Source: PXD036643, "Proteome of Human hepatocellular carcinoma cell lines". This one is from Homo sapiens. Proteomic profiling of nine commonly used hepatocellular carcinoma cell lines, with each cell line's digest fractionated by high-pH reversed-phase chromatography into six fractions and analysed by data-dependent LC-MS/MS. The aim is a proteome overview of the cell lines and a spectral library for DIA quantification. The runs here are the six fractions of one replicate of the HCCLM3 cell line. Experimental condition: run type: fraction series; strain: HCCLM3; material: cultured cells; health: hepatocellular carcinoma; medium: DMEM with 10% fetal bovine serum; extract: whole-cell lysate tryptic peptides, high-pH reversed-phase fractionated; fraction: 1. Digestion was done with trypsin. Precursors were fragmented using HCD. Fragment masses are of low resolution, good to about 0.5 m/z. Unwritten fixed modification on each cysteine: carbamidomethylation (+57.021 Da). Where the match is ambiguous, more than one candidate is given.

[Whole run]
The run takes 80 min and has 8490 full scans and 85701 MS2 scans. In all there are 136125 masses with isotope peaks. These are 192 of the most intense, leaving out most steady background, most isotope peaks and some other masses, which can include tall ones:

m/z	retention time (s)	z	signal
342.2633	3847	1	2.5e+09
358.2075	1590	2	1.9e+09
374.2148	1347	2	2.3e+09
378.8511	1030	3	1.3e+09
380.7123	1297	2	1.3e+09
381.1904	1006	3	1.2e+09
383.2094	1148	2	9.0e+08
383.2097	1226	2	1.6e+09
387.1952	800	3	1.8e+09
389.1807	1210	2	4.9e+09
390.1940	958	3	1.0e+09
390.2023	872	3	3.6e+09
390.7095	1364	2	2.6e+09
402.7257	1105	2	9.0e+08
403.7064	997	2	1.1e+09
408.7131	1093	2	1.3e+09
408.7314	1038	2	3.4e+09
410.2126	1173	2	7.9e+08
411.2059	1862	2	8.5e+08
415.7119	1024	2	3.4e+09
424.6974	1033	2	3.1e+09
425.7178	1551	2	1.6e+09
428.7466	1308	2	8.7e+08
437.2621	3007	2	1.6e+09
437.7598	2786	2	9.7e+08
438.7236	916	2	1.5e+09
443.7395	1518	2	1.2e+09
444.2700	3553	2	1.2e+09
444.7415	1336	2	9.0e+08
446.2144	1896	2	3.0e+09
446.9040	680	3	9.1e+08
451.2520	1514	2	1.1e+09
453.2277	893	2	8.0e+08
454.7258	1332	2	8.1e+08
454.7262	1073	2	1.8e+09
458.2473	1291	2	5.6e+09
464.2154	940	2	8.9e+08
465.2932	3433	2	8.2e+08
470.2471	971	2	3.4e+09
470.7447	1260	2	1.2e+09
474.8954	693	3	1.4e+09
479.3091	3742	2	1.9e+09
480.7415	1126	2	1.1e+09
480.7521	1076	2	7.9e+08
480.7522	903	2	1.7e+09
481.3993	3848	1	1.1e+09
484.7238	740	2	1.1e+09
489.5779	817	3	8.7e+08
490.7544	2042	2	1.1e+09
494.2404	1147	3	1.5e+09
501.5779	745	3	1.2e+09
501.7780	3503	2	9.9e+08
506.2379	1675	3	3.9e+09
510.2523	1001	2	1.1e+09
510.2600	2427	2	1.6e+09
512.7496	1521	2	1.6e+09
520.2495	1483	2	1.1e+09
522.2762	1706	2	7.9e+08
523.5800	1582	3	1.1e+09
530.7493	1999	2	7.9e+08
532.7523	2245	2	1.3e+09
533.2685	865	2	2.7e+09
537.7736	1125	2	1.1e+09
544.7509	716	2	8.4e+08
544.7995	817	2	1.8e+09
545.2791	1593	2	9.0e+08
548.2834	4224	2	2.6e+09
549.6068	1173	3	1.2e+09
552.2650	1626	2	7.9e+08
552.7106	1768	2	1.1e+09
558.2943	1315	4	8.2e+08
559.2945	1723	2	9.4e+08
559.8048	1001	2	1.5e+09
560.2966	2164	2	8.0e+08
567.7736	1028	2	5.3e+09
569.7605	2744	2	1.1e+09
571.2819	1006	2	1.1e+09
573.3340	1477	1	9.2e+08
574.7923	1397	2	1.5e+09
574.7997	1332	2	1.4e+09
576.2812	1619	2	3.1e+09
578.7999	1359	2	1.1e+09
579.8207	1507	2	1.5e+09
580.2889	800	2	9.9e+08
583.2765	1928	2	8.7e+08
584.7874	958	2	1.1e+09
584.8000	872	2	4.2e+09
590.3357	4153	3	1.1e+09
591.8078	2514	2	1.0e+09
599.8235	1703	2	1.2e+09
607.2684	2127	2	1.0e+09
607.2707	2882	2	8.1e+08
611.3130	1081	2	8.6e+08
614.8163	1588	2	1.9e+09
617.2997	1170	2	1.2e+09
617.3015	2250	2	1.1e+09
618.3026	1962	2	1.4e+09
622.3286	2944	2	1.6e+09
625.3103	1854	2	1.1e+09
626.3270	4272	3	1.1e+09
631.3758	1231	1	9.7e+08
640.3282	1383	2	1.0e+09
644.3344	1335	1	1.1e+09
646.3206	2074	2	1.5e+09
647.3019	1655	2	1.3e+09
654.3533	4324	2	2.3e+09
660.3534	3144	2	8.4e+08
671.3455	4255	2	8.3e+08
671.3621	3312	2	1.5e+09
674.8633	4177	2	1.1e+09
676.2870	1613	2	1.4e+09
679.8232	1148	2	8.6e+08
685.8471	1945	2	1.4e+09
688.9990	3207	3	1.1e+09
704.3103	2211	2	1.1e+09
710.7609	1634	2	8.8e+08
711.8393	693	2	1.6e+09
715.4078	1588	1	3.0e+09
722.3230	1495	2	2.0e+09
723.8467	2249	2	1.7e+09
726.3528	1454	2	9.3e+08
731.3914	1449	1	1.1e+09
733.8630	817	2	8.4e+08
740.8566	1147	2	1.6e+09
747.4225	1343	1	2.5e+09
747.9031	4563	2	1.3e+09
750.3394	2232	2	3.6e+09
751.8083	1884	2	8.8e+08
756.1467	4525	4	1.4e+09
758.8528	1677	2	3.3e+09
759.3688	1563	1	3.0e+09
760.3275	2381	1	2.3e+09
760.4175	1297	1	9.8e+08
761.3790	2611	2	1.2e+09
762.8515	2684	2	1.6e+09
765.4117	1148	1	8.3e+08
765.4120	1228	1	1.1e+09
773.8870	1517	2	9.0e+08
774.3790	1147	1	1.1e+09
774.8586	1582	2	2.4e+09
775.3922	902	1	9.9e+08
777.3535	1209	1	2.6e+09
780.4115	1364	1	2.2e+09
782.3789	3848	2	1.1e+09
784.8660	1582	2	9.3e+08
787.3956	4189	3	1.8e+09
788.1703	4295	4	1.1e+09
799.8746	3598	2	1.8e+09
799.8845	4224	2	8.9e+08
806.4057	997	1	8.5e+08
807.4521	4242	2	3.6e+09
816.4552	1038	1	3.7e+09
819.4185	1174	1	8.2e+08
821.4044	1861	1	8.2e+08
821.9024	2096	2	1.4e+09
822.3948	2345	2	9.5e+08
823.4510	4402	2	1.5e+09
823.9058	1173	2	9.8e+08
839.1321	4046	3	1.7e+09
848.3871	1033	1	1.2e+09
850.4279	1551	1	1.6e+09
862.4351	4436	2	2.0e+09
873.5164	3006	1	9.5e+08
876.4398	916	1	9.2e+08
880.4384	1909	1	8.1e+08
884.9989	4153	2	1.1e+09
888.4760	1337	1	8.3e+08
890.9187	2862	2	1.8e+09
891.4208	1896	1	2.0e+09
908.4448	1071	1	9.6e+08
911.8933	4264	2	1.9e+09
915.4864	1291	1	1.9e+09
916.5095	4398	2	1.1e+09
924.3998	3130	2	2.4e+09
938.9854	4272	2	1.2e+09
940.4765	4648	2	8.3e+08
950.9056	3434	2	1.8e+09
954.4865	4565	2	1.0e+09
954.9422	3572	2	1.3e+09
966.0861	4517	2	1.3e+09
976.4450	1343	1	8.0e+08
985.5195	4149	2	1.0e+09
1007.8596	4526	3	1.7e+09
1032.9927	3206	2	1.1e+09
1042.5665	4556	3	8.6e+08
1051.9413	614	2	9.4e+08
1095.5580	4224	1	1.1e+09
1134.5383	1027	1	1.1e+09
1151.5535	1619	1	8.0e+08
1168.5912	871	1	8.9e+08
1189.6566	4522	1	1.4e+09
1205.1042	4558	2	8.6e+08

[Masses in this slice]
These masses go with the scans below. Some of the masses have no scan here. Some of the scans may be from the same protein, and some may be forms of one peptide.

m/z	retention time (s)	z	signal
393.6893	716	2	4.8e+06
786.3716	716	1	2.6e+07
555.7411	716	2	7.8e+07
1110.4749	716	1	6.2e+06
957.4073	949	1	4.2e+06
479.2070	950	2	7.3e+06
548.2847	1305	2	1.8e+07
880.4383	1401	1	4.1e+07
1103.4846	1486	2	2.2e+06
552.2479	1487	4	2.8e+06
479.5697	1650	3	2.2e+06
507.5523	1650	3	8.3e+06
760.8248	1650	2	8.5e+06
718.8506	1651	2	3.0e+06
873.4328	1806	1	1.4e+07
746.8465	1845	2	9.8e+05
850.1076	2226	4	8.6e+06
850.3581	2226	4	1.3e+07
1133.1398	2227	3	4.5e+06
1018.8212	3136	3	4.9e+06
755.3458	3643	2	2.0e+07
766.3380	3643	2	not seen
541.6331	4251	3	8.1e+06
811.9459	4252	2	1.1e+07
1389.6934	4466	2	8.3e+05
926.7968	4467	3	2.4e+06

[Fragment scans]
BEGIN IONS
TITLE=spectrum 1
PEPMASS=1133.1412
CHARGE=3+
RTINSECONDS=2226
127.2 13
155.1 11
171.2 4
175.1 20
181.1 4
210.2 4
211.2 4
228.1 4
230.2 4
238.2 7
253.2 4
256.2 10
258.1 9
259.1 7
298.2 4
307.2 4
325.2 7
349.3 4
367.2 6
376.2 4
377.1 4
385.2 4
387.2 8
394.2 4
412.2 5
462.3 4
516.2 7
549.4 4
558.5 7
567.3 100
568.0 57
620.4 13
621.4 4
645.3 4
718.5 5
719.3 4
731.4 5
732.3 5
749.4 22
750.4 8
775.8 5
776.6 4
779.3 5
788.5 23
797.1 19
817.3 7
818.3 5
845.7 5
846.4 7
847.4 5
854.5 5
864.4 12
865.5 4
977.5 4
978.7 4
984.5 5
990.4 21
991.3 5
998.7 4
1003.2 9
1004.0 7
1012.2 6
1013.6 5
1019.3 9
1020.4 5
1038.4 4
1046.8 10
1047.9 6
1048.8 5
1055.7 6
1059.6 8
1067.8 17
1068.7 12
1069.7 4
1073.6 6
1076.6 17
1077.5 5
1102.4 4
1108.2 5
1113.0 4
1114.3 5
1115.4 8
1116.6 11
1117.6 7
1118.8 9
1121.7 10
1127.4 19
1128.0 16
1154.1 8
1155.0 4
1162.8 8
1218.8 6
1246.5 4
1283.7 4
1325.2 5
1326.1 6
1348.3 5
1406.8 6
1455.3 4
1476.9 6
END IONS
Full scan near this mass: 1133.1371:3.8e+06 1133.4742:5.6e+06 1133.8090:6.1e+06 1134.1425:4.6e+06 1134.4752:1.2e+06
Peaks accounted for: [(175.1, "y1"), (462.3, "y4"), (549.4, "y5"), (620.4, "y6"), (749.4, "y7"), (864.4, "y8"), (567.3, "y10 2+"), (797.1, "y14 2+"), (854.5, "y15 2+"), (1076.6, "y19 2+"), (990.4, "y26 3+"), (1019.3, "y27 3+"), (155.1, "b2"), (256.2, "b3"), (1246.5, "b12"), (1325.2, "b24 2+"), (258.1, "y2-H2O"), (731.4, "y7-H2O"), (1116.6, "y10-NH3"), (238.2, "b3-H2O"), (325.2, "b4-H2O"), (412.2, "b5-H2O"), (127.2, "a2"), (228.1, "a3"), (1127.4, "p-H2O 3+"), (621.4, "y6 M+1"), (750.4, "y7 M+1"), (865.5, "y8 M+1"), (1117.6, "y10-NH3 M+1")]
Assignment: GPTSSPCEEEGDEGEEDRTSDLRDEASSVTR [very strong]
Protein: Zinc finger CCCH domain-containing protein 18 (ZC3H18, Q86VM9)

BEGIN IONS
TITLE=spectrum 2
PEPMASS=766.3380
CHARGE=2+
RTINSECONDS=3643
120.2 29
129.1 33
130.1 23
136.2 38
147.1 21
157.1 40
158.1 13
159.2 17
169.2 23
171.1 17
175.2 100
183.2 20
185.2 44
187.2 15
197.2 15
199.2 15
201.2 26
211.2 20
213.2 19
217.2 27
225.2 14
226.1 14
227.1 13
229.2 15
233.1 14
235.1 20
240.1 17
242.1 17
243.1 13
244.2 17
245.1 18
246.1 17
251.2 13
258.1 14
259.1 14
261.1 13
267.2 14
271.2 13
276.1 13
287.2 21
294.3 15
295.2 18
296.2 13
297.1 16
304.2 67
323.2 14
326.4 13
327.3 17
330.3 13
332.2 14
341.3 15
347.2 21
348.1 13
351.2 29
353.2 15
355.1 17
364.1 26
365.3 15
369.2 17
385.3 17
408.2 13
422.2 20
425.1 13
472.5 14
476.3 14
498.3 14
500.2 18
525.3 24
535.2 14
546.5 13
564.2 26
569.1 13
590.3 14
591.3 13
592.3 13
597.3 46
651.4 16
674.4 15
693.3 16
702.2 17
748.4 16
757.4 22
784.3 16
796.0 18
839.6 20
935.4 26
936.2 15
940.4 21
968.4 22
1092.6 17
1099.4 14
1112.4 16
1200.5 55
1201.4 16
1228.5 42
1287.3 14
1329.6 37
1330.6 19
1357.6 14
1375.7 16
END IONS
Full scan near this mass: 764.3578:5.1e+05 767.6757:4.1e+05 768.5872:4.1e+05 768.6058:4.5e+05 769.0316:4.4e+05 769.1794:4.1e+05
Peaks accounted for: -
Assignment: no reliable match

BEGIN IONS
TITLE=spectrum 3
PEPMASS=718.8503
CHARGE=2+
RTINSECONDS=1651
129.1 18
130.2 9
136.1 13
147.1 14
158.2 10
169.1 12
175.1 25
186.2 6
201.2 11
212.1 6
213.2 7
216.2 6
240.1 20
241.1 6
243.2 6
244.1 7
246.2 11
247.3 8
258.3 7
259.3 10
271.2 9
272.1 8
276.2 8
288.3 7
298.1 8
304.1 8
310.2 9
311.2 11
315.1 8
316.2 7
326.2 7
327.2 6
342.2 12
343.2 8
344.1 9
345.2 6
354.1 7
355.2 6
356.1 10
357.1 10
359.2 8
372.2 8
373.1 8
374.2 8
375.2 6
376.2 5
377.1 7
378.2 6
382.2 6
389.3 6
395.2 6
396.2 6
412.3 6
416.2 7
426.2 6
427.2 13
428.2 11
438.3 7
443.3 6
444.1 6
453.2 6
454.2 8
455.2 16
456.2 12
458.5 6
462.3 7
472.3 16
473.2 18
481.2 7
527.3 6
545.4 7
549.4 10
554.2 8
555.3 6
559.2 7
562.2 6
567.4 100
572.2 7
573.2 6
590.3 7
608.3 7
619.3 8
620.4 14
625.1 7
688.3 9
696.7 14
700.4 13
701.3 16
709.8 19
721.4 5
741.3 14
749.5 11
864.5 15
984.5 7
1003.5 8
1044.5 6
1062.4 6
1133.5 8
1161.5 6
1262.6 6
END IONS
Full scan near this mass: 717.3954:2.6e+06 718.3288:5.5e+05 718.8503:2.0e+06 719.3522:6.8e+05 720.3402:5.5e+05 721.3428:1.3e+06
Compared with scan 1, the neutral mass is about 1960.72 Da lighter. The peaks in common include scan 1's y1, y4, y5, y6, y7, y8 and y10 2+.
Peaks accounted for: [(175.1, "y1"), (462.3, "y4"), (549.4, "y5"), (620.4, "y6"), (749.5, "y7"), (864.5, "y8"), (1133.5, "y10"), (567.4, "y10 2+"), (304.1, "b3"), (688.3, "b6"), (1062.4, "b10"), (1161.5, "b11"), (1262.6, "b12"), (158.2, "y1-NH3"), (258.3, "y2-H2O"), (259.3, "y2-NH3"), (1003.5, "y9-NH3"), (1044.5, "b10-H2O"), (389.3, "a4"), (545.4, "a5"), (709.8, "p-H2O 2+")]
Assignment: TSDLRDEASSVTR [very strong]
Protein: Zinc finger CCCH domain-containing protein 18 (ZC3H18, Q86VM9)

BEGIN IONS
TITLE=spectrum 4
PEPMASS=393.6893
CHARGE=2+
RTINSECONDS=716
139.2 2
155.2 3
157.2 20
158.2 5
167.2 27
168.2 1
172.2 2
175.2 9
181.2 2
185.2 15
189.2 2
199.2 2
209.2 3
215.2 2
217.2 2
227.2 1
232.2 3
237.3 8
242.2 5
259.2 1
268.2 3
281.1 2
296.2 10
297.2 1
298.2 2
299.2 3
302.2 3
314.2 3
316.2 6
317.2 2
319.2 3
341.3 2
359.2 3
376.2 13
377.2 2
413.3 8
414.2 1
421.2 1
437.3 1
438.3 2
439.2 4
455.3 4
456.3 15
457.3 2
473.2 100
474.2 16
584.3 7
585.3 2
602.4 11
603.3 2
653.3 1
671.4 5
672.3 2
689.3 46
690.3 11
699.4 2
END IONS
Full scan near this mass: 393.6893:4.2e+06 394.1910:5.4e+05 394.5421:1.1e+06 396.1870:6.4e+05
Peaks accounted for: [(175.2, "y1"), (232.2, "y2"), (319.2, "y3"), (376.2, "y4"), (473.2, "y5"), (237.3, "y5 2+"), (602.4, "y6"), (689.3, "y7"), (185.2, "b2"), (314.2, "b3"), (215.2, "y2-NH3"), (359.2, "y4-NH3"), (455.3, "y5-H2O"), (456.3, "y5-NH3"), (671.4, "y7-H2O"), (167.2, "b2-H2O"), (296.2, "b3-H2O"), (157.2, "a2 or y1-H2O"), (377.2, "y4 M+1"), (457.3, "y5-NH3 M+1"), (474.2, "y5 M+1"), (603.3, "y6 M+1"), (690.3, "y7 M+1")]
Assignment: PSEPGSGR [very strong]
Protein: Hepatoma-derived growth factor (HDGF, P51858)

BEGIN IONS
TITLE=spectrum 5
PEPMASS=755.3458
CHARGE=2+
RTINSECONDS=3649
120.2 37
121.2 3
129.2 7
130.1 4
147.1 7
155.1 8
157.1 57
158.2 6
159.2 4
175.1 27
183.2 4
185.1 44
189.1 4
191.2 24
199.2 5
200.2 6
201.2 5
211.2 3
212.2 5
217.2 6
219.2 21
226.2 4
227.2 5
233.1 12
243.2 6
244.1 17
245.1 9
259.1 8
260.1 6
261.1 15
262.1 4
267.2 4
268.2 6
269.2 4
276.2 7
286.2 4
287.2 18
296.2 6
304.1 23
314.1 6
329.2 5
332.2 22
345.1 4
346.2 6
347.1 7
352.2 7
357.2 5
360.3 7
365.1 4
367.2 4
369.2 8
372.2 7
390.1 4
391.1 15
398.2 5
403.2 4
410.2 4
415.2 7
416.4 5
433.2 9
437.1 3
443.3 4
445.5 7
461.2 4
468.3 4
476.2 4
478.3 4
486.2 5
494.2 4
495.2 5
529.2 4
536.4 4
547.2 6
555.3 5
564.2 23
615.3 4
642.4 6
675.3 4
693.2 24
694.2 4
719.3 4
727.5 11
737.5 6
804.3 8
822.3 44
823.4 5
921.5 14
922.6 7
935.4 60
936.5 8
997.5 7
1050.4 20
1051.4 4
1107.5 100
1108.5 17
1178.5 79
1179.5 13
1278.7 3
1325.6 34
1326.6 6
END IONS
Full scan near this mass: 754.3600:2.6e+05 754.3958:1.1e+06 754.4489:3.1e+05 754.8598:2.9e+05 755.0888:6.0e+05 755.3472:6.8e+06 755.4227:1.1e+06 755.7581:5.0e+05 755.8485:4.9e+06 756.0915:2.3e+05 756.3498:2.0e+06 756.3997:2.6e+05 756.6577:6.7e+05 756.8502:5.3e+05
Peaks accounted for: [(175.1, "y1"), (433.2, "y3"), (564.2, "y4"), (693.2, "y5"), (822.3, "y6"), (935.4, "y7"), (1050.4, "y8"), (1107.5, "y9"), (1178.5, "y10"), (1325.6, "y11"), (185.1, "b2"), (332.2, "b3"), (286.2, "y2-H2O"), (415.2, "y3-H2O"), (675.3, "y5-H2O"), (804.3, "y6-H2O"), (314.1, "b3-H2O"), (157.1, "a2"), (304.1, "y2 or a3"), (120.2, "F immonium"), (694.2, "y5 M+1"), (823.4, "y6 M+1"), (936.5, "y7 M+1"), (1051.4, "y8 M+1"), (1108.5, "y9 M+1"), (1179.5, "y10 M+1"), (1326.6, "y11 M+1")]
Assignment: ALFAGDIEEMEER [very strong]
Protein: Zinc phosphodiesterase ELAC protein 2 (ELAC2, Q9BQ52)

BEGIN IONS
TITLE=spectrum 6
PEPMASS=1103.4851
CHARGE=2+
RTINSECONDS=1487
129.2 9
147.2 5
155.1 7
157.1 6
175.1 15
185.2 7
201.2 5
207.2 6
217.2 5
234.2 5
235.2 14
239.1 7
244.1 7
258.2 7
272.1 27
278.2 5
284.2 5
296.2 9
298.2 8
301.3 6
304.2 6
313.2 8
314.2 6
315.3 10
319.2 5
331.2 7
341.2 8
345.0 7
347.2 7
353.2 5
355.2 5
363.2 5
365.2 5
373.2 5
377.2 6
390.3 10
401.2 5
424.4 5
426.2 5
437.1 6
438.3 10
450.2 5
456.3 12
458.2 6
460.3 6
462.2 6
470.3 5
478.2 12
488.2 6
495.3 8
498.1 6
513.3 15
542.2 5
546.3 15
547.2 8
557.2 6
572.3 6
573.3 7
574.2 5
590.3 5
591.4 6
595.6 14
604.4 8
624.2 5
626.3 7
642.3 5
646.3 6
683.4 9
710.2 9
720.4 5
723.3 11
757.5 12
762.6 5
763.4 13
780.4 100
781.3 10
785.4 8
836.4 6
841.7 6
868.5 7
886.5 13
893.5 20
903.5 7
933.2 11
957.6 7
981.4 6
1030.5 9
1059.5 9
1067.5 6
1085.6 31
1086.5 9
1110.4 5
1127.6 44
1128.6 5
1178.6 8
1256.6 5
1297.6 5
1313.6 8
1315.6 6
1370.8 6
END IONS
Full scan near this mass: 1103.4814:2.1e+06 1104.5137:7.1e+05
Peaks accounted for: [(390.3, "y3"), (546.3, "y5"), (683.4, "y6"), (780.4, "y7"), (893.5, "y8"), (1030.5, "y9"), (1127.6, "y10"), (1256.6, "y11"), (1370.8, "y12"), (377.2, "b4"), (836.4, "b8"), (1313.6, "b12"), (373.2, "y3-NH3"), (763.4, "y7-NH3"), (272.1, "b3-H2O"), (488.2, "b5-H2O"), (933.2, "b9-NH3"), (147.2, "a2"), (478.2, "a5"), (175.1, "y1 or b2"), (781.3, "y7 M+1"), (1128.6, "y10 M+1")]
Assignment: SSDSESNENEPHLPHGVSQR [very strong]
Protein: Zinc phosphodiesterase ELAC protein 2 (ELAC2, Q9BQ52)

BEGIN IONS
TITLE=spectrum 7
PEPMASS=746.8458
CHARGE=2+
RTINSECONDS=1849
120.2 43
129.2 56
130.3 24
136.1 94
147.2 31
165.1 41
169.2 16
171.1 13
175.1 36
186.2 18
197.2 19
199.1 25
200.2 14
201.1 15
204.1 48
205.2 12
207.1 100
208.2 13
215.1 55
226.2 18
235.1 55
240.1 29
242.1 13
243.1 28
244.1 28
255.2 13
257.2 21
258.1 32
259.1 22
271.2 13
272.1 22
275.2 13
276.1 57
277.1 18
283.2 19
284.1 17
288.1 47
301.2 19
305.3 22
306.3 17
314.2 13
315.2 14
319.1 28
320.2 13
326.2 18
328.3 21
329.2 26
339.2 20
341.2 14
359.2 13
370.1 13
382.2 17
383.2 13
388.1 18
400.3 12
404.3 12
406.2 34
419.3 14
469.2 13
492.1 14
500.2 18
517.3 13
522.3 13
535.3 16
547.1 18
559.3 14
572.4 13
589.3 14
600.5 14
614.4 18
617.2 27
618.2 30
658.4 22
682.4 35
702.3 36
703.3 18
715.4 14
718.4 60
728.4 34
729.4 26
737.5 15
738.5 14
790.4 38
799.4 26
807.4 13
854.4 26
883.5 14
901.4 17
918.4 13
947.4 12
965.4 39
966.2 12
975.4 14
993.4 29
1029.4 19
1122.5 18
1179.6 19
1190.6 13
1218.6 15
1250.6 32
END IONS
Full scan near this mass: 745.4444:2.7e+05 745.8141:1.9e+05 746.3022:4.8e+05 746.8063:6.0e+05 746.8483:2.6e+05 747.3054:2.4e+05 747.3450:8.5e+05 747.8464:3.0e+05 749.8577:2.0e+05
Peaks accounted for: [(147.2, "y1"), (275.2, "y2"), (500.2, "y4"), (1122.5, "y10"), (1179.6, "y11"), (1250.6, "y12"), (682.4, "y13 2+"), (243.1, "b2"), (314.2, "b3"), (807.4, "b8"), (993.4, "b10"), (1218.6, "b12"), (129.2, "y1-H2O"), (257.2, "y2-H2O"), (975.4, "b10-H2O"), (215.1, "a2"), (400.3, "a5")]
Assignment: ELAGGLEDGEPQQK + a sodium ion in place of a proton (+21.982 Da) (site open) [weak]
Protein: Zinc phosphodiesterase ELAC protein 2 (ELAC2, Q9BQ52), if the peptide is right

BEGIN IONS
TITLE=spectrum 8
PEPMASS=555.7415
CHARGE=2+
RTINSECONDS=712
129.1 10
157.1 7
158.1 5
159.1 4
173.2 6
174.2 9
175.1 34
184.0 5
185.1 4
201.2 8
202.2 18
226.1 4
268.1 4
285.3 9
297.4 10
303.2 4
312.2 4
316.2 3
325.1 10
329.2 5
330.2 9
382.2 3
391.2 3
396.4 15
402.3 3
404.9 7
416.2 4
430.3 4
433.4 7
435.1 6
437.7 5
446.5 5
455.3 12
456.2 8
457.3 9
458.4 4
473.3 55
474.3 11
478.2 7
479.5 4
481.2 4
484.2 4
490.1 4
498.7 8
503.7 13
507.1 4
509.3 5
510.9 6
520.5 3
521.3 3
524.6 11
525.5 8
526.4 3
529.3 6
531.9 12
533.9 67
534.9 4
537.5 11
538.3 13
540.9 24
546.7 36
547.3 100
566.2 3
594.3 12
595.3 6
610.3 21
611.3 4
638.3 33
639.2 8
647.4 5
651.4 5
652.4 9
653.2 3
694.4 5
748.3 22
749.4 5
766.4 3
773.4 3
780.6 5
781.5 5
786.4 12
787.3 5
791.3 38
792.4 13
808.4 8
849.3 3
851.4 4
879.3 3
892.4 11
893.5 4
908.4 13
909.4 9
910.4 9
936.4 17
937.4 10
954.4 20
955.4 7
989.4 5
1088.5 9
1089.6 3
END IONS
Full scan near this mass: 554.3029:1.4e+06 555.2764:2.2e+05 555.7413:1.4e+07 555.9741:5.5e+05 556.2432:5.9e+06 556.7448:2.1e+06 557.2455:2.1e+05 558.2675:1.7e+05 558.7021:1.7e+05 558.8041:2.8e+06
Against scan 4, this peptide measures about 324.10 Da heavier. The two peak together, so the shorter may have broken off the longer in the ion source. Shared peaks include scan 4's y1 and y5. Shifted by that mass: that scan's b3 to 638.3 (b6 here).
Peaks accounted for: [(175.1, "y1"), (473.3, "y5"), (808.4, "y8"), (909.4, "y9"), (498.7, "y10 2+"), (202.2, "b2"), (303.2, "b3"), (638.3, "b6"), (792.4, "b8"), (879.3, "b9"), (936.4, "b10"), (694.4, "y7-NH3"), (892.4, "y9-NH3"), (285.3, "b3-H2O"), (382.2, "b4-H2O"), (174.2, "a2"), (610.3, "a6"), (851.4, "a9"), (908.4, "a10"), (455.3, "y5-H2O or y9 2+"), (546.7, "p-H2O 2+"), (474.3, "y5 M+1"), (639.2, "b6 M+1"), (893.5, "y9-NH3 M+1"), (937.4, "b10 M+1")]
Assignment: NSTPSEPGSGR plus a sodium ion in place of a proton (+21.982 Da), site not determined [strong]
Protein: Hepatoma-derived growth factor (HDGF, P51858)

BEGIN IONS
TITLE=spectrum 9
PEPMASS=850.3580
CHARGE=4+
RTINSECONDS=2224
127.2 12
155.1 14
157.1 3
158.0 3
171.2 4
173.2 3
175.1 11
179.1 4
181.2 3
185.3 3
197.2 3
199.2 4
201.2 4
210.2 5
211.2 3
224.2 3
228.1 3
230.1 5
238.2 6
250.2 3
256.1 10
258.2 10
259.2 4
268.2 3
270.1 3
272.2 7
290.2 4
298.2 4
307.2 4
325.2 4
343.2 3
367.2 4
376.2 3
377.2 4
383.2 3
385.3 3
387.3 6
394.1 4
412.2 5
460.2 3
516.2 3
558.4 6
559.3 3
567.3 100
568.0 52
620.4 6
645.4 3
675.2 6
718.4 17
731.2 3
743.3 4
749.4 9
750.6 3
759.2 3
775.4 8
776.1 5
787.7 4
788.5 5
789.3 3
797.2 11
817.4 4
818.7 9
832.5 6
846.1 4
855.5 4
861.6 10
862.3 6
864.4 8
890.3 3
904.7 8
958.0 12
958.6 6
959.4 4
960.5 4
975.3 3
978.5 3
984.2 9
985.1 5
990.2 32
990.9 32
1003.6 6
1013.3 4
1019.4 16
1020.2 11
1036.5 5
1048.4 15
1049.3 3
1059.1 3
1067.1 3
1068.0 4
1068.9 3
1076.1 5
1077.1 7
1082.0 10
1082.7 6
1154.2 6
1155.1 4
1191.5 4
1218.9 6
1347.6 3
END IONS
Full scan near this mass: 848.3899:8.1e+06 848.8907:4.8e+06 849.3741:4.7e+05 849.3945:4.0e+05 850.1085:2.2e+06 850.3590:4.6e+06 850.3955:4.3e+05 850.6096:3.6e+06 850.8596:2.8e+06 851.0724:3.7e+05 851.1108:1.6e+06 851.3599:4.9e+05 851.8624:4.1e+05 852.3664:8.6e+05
Peaks accounted for: [(175.1, "y1"), (620.4, "y6"), (749.4, "y7"), (864.4, "y8"), (567.3, "y10 2+"), (797.2, "y14 2+"), (775.4, "y21 3+"), (818.7, "y22 3+"), (861.6, "y23 3+"), (904.7, "y24 3+"), (958.0, "y25 3+"), (990.2, "y26 3+"), (1019.4, "y27 3+"), (1048.4, "y28 3+"), (1082.0, "y29 3+"), (155.1, "b2"), (256.1, "b3"), (343.2, "b4"), (157.1, "y1-H2O"), (258.2, "y2-H2O"), (238.2, "b3-H2O"), (325.2, "b4-H2O"), (127.2, "a2")]
Assignment: GPTSSPCEEEGDEGEEDRTSDLRDEASSVTR picked at isotope +1 [very strong]
Protein: Zinc finger CCCH domain-containing protein 18 (ZC3H18, Q86VM9)

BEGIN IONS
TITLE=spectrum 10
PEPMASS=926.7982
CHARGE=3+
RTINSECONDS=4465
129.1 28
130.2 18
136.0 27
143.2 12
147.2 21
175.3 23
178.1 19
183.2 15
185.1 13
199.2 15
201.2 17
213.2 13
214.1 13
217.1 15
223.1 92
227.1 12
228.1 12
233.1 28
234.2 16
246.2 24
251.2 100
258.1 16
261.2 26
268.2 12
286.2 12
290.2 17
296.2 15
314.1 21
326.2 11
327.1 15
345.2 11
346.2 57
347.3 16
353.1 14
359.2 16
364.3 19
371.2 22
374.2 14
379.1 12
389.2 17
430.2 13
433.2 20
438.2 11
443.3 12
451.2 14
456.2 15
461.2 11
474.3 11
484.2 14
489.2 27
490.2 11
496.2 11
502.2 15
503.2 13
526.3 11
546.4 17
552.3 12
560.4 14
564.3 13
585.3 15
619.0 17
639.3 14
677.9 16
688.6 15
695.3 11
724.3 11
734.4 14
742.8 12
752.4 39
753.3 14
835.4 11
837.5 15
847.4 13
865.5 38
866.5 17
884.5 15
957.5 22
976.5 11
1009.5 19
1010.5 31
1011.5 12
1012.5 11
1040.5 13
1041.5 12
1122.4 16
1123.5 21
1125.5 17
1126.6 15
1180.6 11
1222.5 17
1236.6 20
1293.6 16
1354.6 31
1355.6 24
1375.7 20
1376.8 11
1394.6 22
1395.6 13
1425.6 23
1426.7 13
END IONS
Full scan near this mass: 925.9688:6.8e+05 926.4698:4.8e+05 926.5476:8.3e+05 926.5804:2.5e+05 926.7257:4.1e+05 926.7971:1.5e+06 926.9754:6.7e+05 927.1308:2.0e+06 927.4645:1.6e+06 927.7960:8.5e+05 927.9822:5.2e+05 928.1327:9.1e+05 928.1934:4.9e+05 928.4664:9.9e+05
Peaks accounted for: [(147.2, "y1"), (246.2, "y2"), (359.2, "y3"), (430.2, "y4"), (1354.6, "y13"), (1425.6, "y14"), (957.5, "y18 2+"), (251.2, "b2"), (364.3, "b3"), (451.2, "b4"), (564.3, "b5"), (695.3, "b6"), (752.4, "b7"), (865.5, "b8"), (1125.5, "b10"), (129.1, "y1-H2O"), (233.1, "b2-H2O"), (346.2, "b3-H2O"), (734.4, "b7-H2O"), (847.4, "b8-H2O"), (223.1, "a2"), (837.5, "a8"), (433.2, "b4-H2O or b8 2+"), (136.0, "Y immonium"), (753.3, "b7 M+1"), (866.5, "b8 M+1"), (1126.6, "b10 M+1"), (1355.6, "y13 M+1"), (1426.7, "y14 M+1")]
Assignment: HLLSLMGIPYLDAPSEAEASCAALVK and a sodium ion in place of a proton (+21.982 Da), position not fixed by the fragments [strong]
Protein: Flap endonuclease 1 (FEN1, P39748)

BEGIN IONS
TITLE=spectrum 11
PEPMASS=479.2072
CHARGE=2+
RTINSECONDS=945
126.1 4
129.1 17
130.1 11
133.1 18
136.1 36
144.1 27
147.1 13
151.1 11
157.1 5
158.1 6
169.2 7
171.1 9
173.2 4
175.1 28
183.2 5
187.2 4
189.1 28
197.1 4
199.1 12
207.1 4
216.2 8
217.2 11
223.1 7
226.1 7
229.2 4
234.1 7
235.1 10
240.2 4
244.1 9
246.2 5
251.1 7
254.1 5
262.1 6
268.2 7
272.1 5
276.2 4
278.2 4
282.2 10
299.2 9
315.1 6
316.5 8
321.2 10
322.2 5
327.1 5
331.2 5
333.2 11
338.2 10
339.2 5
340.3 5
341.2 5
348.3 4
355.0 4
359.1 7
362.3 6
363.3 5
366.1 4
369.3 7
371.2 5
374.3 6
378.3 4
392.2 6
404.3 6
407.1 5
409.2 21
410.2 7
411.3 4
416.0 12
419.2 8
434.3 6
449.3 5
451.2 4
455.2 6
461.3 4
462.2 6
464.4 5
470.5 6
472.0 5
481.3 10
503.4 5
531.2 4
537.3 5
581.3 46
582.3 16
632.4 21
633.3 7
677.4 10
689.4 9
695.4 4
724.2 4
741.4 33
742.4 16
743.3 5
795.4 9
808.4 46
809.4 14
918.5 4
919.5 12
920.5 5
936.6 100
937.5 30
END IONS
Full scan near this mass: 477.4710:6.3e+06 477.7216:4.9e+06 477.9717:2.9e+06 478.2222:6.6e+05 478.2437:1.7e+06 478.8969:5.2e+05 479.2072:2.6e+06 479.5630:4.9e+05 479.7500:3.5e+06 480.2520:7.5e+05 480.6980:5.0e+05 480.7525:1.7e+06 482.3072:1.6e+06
Peaks accounted for: [(175.1, "y1"), (338.2, "y2"), (409.2, "y3"), (581.3, "y5"), (741.4, "y6"), (217.2, "b2"), (157.1, "y1-H2O"), (158.1, "y1-NH3"), (321.2, "y2-NH3"), (199.1, "b2-H2O"), (359.1, "b3-H2O"), (531.2, "b5-H2O"), (189.1, "a2"), (136.1, "Y immonium"), (410.2, "y3 M+1"), (582.3, "y5 M+1"), (742.4, "y6 M+1")]
Assignment: DTCTAAYR [very strong]
Protein: Exocyst complex component 4 (EXOC4, Q96A65)

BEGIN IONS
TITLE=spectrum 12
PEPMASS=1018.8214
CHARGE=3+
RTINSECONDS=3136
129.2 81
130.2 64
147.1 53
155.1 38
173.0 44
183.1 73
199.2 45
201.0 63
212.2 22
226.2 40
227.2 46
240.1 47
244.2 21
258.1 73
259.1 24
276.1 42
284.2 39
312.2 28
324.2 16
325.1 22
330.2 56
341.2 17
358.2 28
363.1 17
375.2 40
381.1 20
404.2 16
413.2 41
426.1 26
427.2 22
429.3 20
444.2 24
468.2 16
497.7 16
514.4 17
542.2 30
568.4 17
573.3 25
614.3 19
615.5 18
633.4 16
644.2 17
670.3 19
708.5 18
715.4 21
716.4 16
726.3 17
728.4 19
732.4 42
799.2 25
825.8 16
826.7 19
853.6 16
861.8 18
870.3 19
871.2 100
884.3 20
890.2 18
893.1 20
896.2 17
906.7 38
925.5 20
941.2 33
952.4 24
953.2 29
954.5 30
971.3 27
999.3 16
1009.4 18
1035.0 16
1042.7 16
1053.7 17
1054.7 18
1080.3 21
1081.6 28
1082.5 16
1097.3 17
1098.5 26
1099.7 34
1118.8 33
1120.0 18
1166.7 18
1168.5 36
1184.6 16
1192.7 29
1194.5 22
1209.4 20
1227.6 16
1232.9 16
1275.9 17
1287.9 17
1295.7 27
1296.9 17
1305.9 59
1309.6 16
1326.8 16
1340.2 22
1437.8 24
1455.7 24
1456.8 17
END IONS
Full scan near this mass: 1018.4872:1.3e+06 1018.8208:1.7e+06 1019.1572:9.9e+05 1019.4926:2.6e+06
Peaks accounted for: [(147.1, "y1"), (276.1, "y2"), (375.2, "y3"), (732.4, "y6"), (1098.5, "y9"), (1227.6, "y10"), (614.3, "y10 2+"), (1326.8, "y11"), (1455.7, "y12"), (728.4, "y12 2+"), (871.2, "y15 2+"), (906.7, "y16 2+"), (971.3, "y17 2+"), (1035.0, "y18 2+"), (1099.7, "y19 2+"), (1192.7, "y21 2+"), (1305.9, "y23 2+"), (201.0, "b2"), (330.2, "b3"), (444.2, "b4"), (670.3, "b6"), (1275.9, "b23 2+"), (1340.2, "b24 2+"), (129.2, "y1-H2O"), (358.2, "y3-NH3"), (715.4, "y6-NH3"), (925.5, "y8-NH3"), (1081.6, "y9-NH3"), (1437.8, "y12-H2O"), (183.1, "b2-H2O"), (312.2, "b3-H2O"), (426.1, "b4-H2O"), (173.0, "a2"), (1082.5, "y9-NH3 M+1"), (1456.8, "y12 M+1")]
Assignment: EAENPEGEEKEAATLEVERPLPMEVEK picked at isotope +1 [strong]
Protein: Hepatoma-derived growth factor (HDGF, P51858)

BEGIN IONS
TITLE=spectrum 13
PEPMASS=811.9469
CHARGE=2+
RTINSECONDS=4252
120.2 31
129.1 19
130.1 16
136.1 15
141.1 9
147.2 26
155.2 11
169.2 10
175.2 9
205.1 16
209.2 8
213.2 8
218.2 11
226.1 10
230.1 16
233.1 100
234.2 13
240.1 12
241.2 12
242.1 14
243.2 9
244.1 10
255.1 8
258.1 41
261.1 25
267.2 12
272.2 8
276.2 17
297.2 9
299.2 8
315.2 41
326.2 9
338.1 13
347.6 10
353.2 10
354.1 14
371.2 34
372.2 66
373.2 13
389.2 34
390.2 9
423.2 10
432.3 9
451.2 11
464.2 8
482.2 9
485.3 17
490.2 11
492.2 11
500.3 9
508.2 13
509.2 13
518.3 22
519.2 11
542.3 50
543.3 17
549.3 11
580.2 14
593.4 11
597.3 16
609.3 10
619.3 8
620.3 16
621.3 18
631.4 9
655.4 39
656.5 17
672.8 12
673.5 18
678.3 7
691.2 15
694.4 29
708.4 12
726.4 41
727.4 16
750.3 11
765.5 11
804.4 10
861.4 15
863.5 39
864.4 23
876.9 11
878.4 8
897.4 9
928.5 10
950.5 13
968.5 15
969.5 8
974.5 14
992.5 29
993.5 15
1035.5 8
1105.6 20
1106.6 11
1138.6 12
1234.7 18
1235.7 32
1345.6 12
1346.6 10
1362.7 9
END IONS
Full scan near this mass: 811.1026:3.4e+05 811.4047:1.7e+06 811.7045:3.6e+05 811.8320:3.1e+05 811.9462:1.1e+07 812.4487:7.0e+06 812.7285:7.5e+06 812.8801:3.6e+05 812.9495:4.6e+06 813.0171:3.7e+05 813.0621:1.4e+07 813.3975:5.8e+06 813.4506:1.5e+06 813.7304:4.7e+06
Peaks accounted for: [(147.2, "y1"), (218.2, "y2"), (315.2, "y3"), (372.2, "y4"), (485.3, "y5"), (542.3, "y6"), (655.4, "y7"), (726.4, "y8"), (863.5, "y9"), (432.3, "y9 2+"), (992.5, "y10"), (1105.6, "y11"), (1234.7, "y12"), (1362.7, "y13"), (261.1, "b2"), (389.2, "b3"), (518.3, "b4"), (631.4, "b5"), (897.4, "b7"), (968.5, "b8"), (1138.6, "b10"), (129.1, "y1-H2O"), (297.2, "y3-H2O"), (974.5, "y10-H2O"), (371.2, "b3-H2O"), (500.3, "b4-H2O"), (950.5, "b8-H2O"), (233.1, "a2"), (490.2, "a4"), (373.2, "y4 M+1"), (390.2, "b3 M+1"), (543.3, "y6 M+1"), (656.5, "y7 M+1"), (727.4, "y8 M+1"), (864.4, "y9 M+1"), (969.5, "b8 M+1"), (993.5, "y10 M+1"), (1106.6, "y11 M+1")]
Assignment: FIQEIEHALGLGPAK [very strong]
Protein: Exocyst complex component 4 (EXOC4, Q96A65)

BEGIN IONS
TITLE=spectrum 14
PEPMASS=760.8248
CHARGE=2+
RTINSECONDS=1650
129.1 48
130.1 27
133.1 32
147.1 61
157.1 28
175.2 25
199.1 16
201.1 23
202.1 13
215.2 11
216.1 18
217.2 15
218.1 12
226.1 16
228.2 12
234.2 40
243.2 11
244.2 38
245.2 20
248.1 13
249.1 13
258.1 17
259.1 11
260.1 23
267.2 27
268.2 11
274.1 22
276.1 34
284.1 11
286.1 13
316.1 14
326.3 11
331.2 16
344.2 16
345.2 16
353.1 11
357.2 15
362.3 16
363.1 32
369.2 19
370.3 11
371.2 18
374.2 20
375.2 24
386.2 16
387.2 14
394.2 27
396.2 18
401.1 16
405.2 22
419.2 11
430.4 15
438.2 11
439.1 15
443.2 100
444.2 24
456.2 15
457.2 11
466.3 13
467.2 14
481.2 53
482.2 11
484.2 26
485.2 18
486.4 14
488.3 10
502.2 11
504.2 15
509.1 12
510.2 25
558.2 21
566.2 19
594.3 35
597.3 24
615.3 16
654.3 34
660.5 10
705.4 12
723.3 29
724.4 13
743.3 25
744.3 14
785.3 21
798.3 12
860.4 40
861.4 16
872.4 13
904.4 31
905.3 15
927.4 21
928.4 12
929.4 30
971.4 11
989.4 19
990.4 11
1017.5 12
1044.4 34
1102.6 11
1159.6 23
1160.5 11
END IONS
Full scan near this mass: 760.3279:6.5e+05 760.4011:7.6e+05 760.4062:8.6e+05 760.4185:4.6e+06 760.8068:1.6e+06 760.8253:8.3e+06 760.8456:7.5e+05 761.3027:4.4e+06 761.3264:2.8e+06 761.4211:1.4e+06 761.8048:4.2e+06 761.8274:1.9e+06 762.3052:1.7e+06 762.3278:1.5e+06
Peaks accounted for: [(147.1, "y1"), (234.2, "y2"), (394.2, "y3"), (481.2, "y4"), (594.3, "y5"), (723.3, "y6"), (860.4, "y7"), (989.4, "y8"), (1102.6, "y9"), (1159.6, "y10"), (660.5, "y11 2+"), (202.1, "b3"), (362.3, "b4"), (419.2, "b5"), (798.3, "b8"), (927.4, "b9"), (129.1, "y1-H2O"), (216.1, "y2-H2O"), (705.4, "y6-H2O"), (971.4, "y8-H2O"), (344.2, "b4-H2O"), (401.1, "b5-H2O"), (504.2, "a6"), (482.2, "y4 M+1"), (724.4, "y6 M+1"), (861.4, "y7 M+1"), (928.4, "b9 M+1"), (990.4, "y8 M+1"), (1160.5, "y10 M+1")]
Assignment: GGSCGLEHELSCSK [very strong]
Protein: Protein phosphatase 1 regulatory subunit 37 (PPP1R37, O75864)

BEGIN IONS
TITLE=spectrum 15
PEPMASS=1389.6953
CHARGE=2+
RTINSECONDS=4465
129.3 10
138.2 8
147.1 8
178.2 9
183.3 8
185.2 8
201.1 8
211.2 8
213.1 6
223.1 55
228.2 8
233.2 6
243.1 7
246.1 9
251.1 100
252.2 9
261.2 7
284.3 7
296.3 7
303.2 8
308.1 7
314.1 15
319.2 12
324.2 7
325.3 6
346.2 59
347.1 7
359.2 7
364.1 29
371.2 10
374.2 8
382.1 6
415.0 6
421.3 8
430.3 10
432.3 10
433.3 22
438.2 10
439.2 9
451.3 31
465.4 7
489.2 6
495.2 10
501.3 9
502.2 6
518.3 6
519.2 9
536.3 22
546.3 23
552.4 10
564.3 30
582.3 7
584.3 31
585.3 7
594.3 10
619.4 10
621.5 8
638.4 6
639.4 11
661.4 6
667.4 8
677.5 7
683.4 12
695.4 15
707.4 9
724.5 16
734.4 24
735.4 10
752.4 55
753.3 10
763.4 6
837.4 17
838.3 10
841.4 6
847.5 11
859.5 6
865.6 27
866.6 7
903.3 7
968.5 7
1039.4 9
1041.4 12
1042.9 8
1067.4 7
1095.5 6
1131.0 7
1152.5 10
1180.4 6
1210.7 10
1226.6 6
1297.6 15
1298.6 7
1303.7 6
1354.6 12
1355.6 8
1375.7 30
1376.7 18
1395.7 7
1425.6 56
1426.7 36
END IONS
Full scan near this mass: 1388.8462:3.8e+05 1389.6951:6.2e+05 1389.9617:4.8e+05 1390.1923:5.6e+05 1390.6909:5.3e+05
Same neutral mass as scan 10, at another charge and at about the same time. A modification may sit on another residue here, which would move the fragments between the two sites. Recurring here: scan 10's b7, b8, y1, y2, y3, y4, y13 and y14.
Peaks accounted for: [(147.1, "y1"), (246.1, "y2"), (359.2, "y3"), (430.3, "y4"), (501.3, "y5"), (661.4, "y6"), (1041.4, "y10"), (1354.6, "y13"), (1425.6, "y14"), (251.1, "b2"), (364.1, "b3"), (451.3, "b4"), (564.3, "b5"), (695.4, "b6"), (752.4, "b7"), (865.6, "b8"), (228.2, "y2-H2O"), (1152.5, "y11-H2O"), (233.2, "b2-H2O"), (346.2, "b3-H2O"), (433.3, "b4-H2O"), (546.3, "b5-H2O"), (677.5, "b6-H2O"), (734.4, "b7-H2O"), (847.5, "b8-H2O"), (223.1, "a2"), (536.3, "a5"), (667.4, "a6"), (724.5, "a7"), (837.4, "a8"), (1210.7, "a11"), (735.4, "b7-H2O M+1"), (753.3, "b7 M+1"), (866.6, "b8 M+1"), (1355.6, "y13 M+1"), (1426.7, "y14 M+1")]
Assignment: HLLSLMGIPYLDAPSEAEASCAALVK with a sodium ion in place of a proton (+21.982 Da) (unlocalised) [strong]
Protein: Flap endonuclease 1 (FEN1, P39748)

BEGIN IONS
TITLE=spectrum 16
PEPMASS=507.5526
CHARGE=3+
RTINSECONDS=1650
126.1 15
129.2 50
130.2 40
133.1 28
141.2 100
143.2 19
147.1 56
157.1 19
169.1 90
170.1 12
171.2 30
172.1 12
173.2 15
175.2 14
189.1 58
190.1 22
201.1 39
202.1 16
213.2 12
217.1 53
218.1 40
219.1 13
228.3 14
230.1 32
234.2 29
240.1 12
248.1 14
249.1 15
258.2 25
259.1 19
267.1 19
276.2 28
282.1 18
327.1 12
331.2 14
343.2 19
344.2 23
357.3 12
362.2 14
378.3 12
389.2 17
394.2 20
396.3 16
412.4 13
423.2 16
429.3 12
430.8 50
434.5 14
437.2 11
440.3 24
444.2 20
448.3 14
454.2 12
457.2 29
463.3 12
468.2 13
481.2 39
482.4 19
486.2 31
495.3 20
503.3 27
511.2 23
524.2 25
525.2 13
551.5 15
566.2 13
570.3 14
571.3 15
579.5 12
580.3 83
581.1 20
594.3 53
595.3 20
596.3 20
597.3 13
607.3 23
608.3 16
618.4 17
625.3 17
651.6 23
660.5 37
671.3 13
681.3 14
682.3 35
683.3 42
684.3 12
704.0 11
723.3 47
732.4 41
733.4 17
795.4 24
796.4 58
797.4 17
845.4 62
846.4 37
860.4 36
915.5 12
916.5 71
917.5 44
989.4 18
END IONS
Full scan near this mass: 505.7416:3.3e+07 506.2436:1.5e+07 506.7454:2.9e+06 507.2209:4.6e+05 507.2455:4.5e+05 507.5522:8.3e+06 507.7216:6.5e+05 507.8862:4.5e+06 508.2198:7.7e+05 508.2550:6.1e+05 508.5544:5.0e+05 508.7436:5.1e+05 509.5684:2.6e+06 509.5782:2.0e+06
The same neutral mass as scan 14, at another charge and at about the same time. Recurring here: that scan's y2, y3, y4, y5, y6, y7, y8 and y11 2+.
Peaks accounted for: [(147.1, "y1"), (234.2, "y2"), (394.2, "y3"), (481.2, "y4"), (594.3, "y5"), (723.3, "y6"), (860.4, "y7"), (430.8, "y7 2+"), (989.4, "y8"), (495.3, "y8 2+"), (580.3, "y10 2+"), (660.5, "y11 2+"), (704.0, "y12 2+"), (732.4, "y13 2+"), (362.2, "b4"), (331.2, "b7 2+"), (129.2, "y1-H2O"), (595.3, "y5 M+1")]
Assignment: GGSCGLEHELSCSK [very strong]
Protein: Protein phosphatase 1 regulatory subunit 37 (PPP1R37, O75864)

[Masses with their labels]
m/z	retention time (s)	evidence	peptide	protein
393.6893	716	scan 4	PSEPGSGR	HDGF
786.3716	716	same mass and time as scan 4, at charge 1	PSEPGSGR	HDGF
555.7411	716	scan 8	NSTPSEPGSGR with a sodium ion in place of a proton (+21.982 Da) (unlocalised)	HDGF
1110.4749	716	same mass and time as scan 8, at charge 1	NSTPSEPGSGR plus a sodium ion in place of a proton (+21.982 Da), site not determined	HDGF
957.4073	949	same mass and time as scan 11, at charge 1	DTCTAAYR	EXOC4
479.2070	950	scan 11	DTCTAAYR	EXOC4
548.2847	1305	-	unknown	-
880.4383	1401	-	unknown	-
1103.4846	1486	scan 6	SSDSESNENEPHLPHGVSQR	ELAC2
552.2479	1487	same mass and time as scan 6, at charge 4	SSDSESNENEPHLPHGVSQR	ELAC2
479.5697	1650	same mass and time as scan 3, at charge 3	TSDLRDEASSVTR	ZC3H18
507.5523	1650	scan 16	GGSCGLEHELSCSK	PPP1R37
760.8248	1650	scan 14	GGSCGLEHELSCSK	PPP1R37
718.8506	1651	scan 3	TSDLRDEASSVTR	ZC3H18
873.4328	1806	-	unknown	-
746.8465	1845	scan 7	ELAGGLEDGEPQQK with a sodium ion in place of a proton (+21.982 Da); the site is not settled (only a guess)	ELAC2, if the peptide is right
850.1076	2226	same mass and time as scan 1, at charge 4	GPTSSPCEEEGDEGEEDRTSDLRDEASSVTR	ZC3H18
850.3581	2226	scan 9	GPTSSPCEEEGDEGEEDRTSDLRDEASSVTR picked at isotope +1	ZC3H18
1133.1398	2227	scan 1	GPTSSPCEEEGDEGEEDRTSDLRDEASSVTR	ZC3H18
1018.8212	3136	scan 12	EAENPEGEEKEAATLEVERPLPMEVEK picked at isotope +1	HDGF
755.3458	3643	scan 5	ALFAGDIEEMEER	ELAC2
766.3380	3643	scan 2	unknown	-
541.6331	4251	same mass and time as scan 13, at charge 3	FIQEIEHALGLGPAK	EXOC4
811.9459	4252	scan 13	FIQEIEHALGLGPAK	EXOC4
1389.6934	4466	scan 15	HLLSLMGIPYLDAPSEAEASCAALVK and a sodium ion in place of a proton (+21.982 Da), position not fixed by the fragments	FEN1
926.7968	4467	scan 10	HLLSLMGIPYLDAPSEAEASCAALVK with a sodium ion in place of a proton (+21.982 Da); the site is not settled	FEN1

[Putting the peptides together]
- Scans 1, 3 and 9: 2 peptides of Zinc finger CCCH domain-containing protein 18 (ZC3H18, Q86VM9). These scans cover residues 91-121 of its 953 residues.
- Scans 4, 8 and 12: 3 peptides of Hepatoma-derived growth factor (HDGF, P51858). These scans cover residues 171-208 of its 240 residues.
- Scans 5 and 6: 2 peptides of Zinc phosphodiesterase ELAC protein 2 (ELAC2, Q9BQ52). These scans cover residues 212-231 and 769-781 of its 826 residues. Scan 7 may belong here too.
- Scans 11 and 13: 2 peptides of Exocyst complex component 4 (EXOC4, Q96A65). These scans cover residues 506-520 and 617-624 of its 974 residues.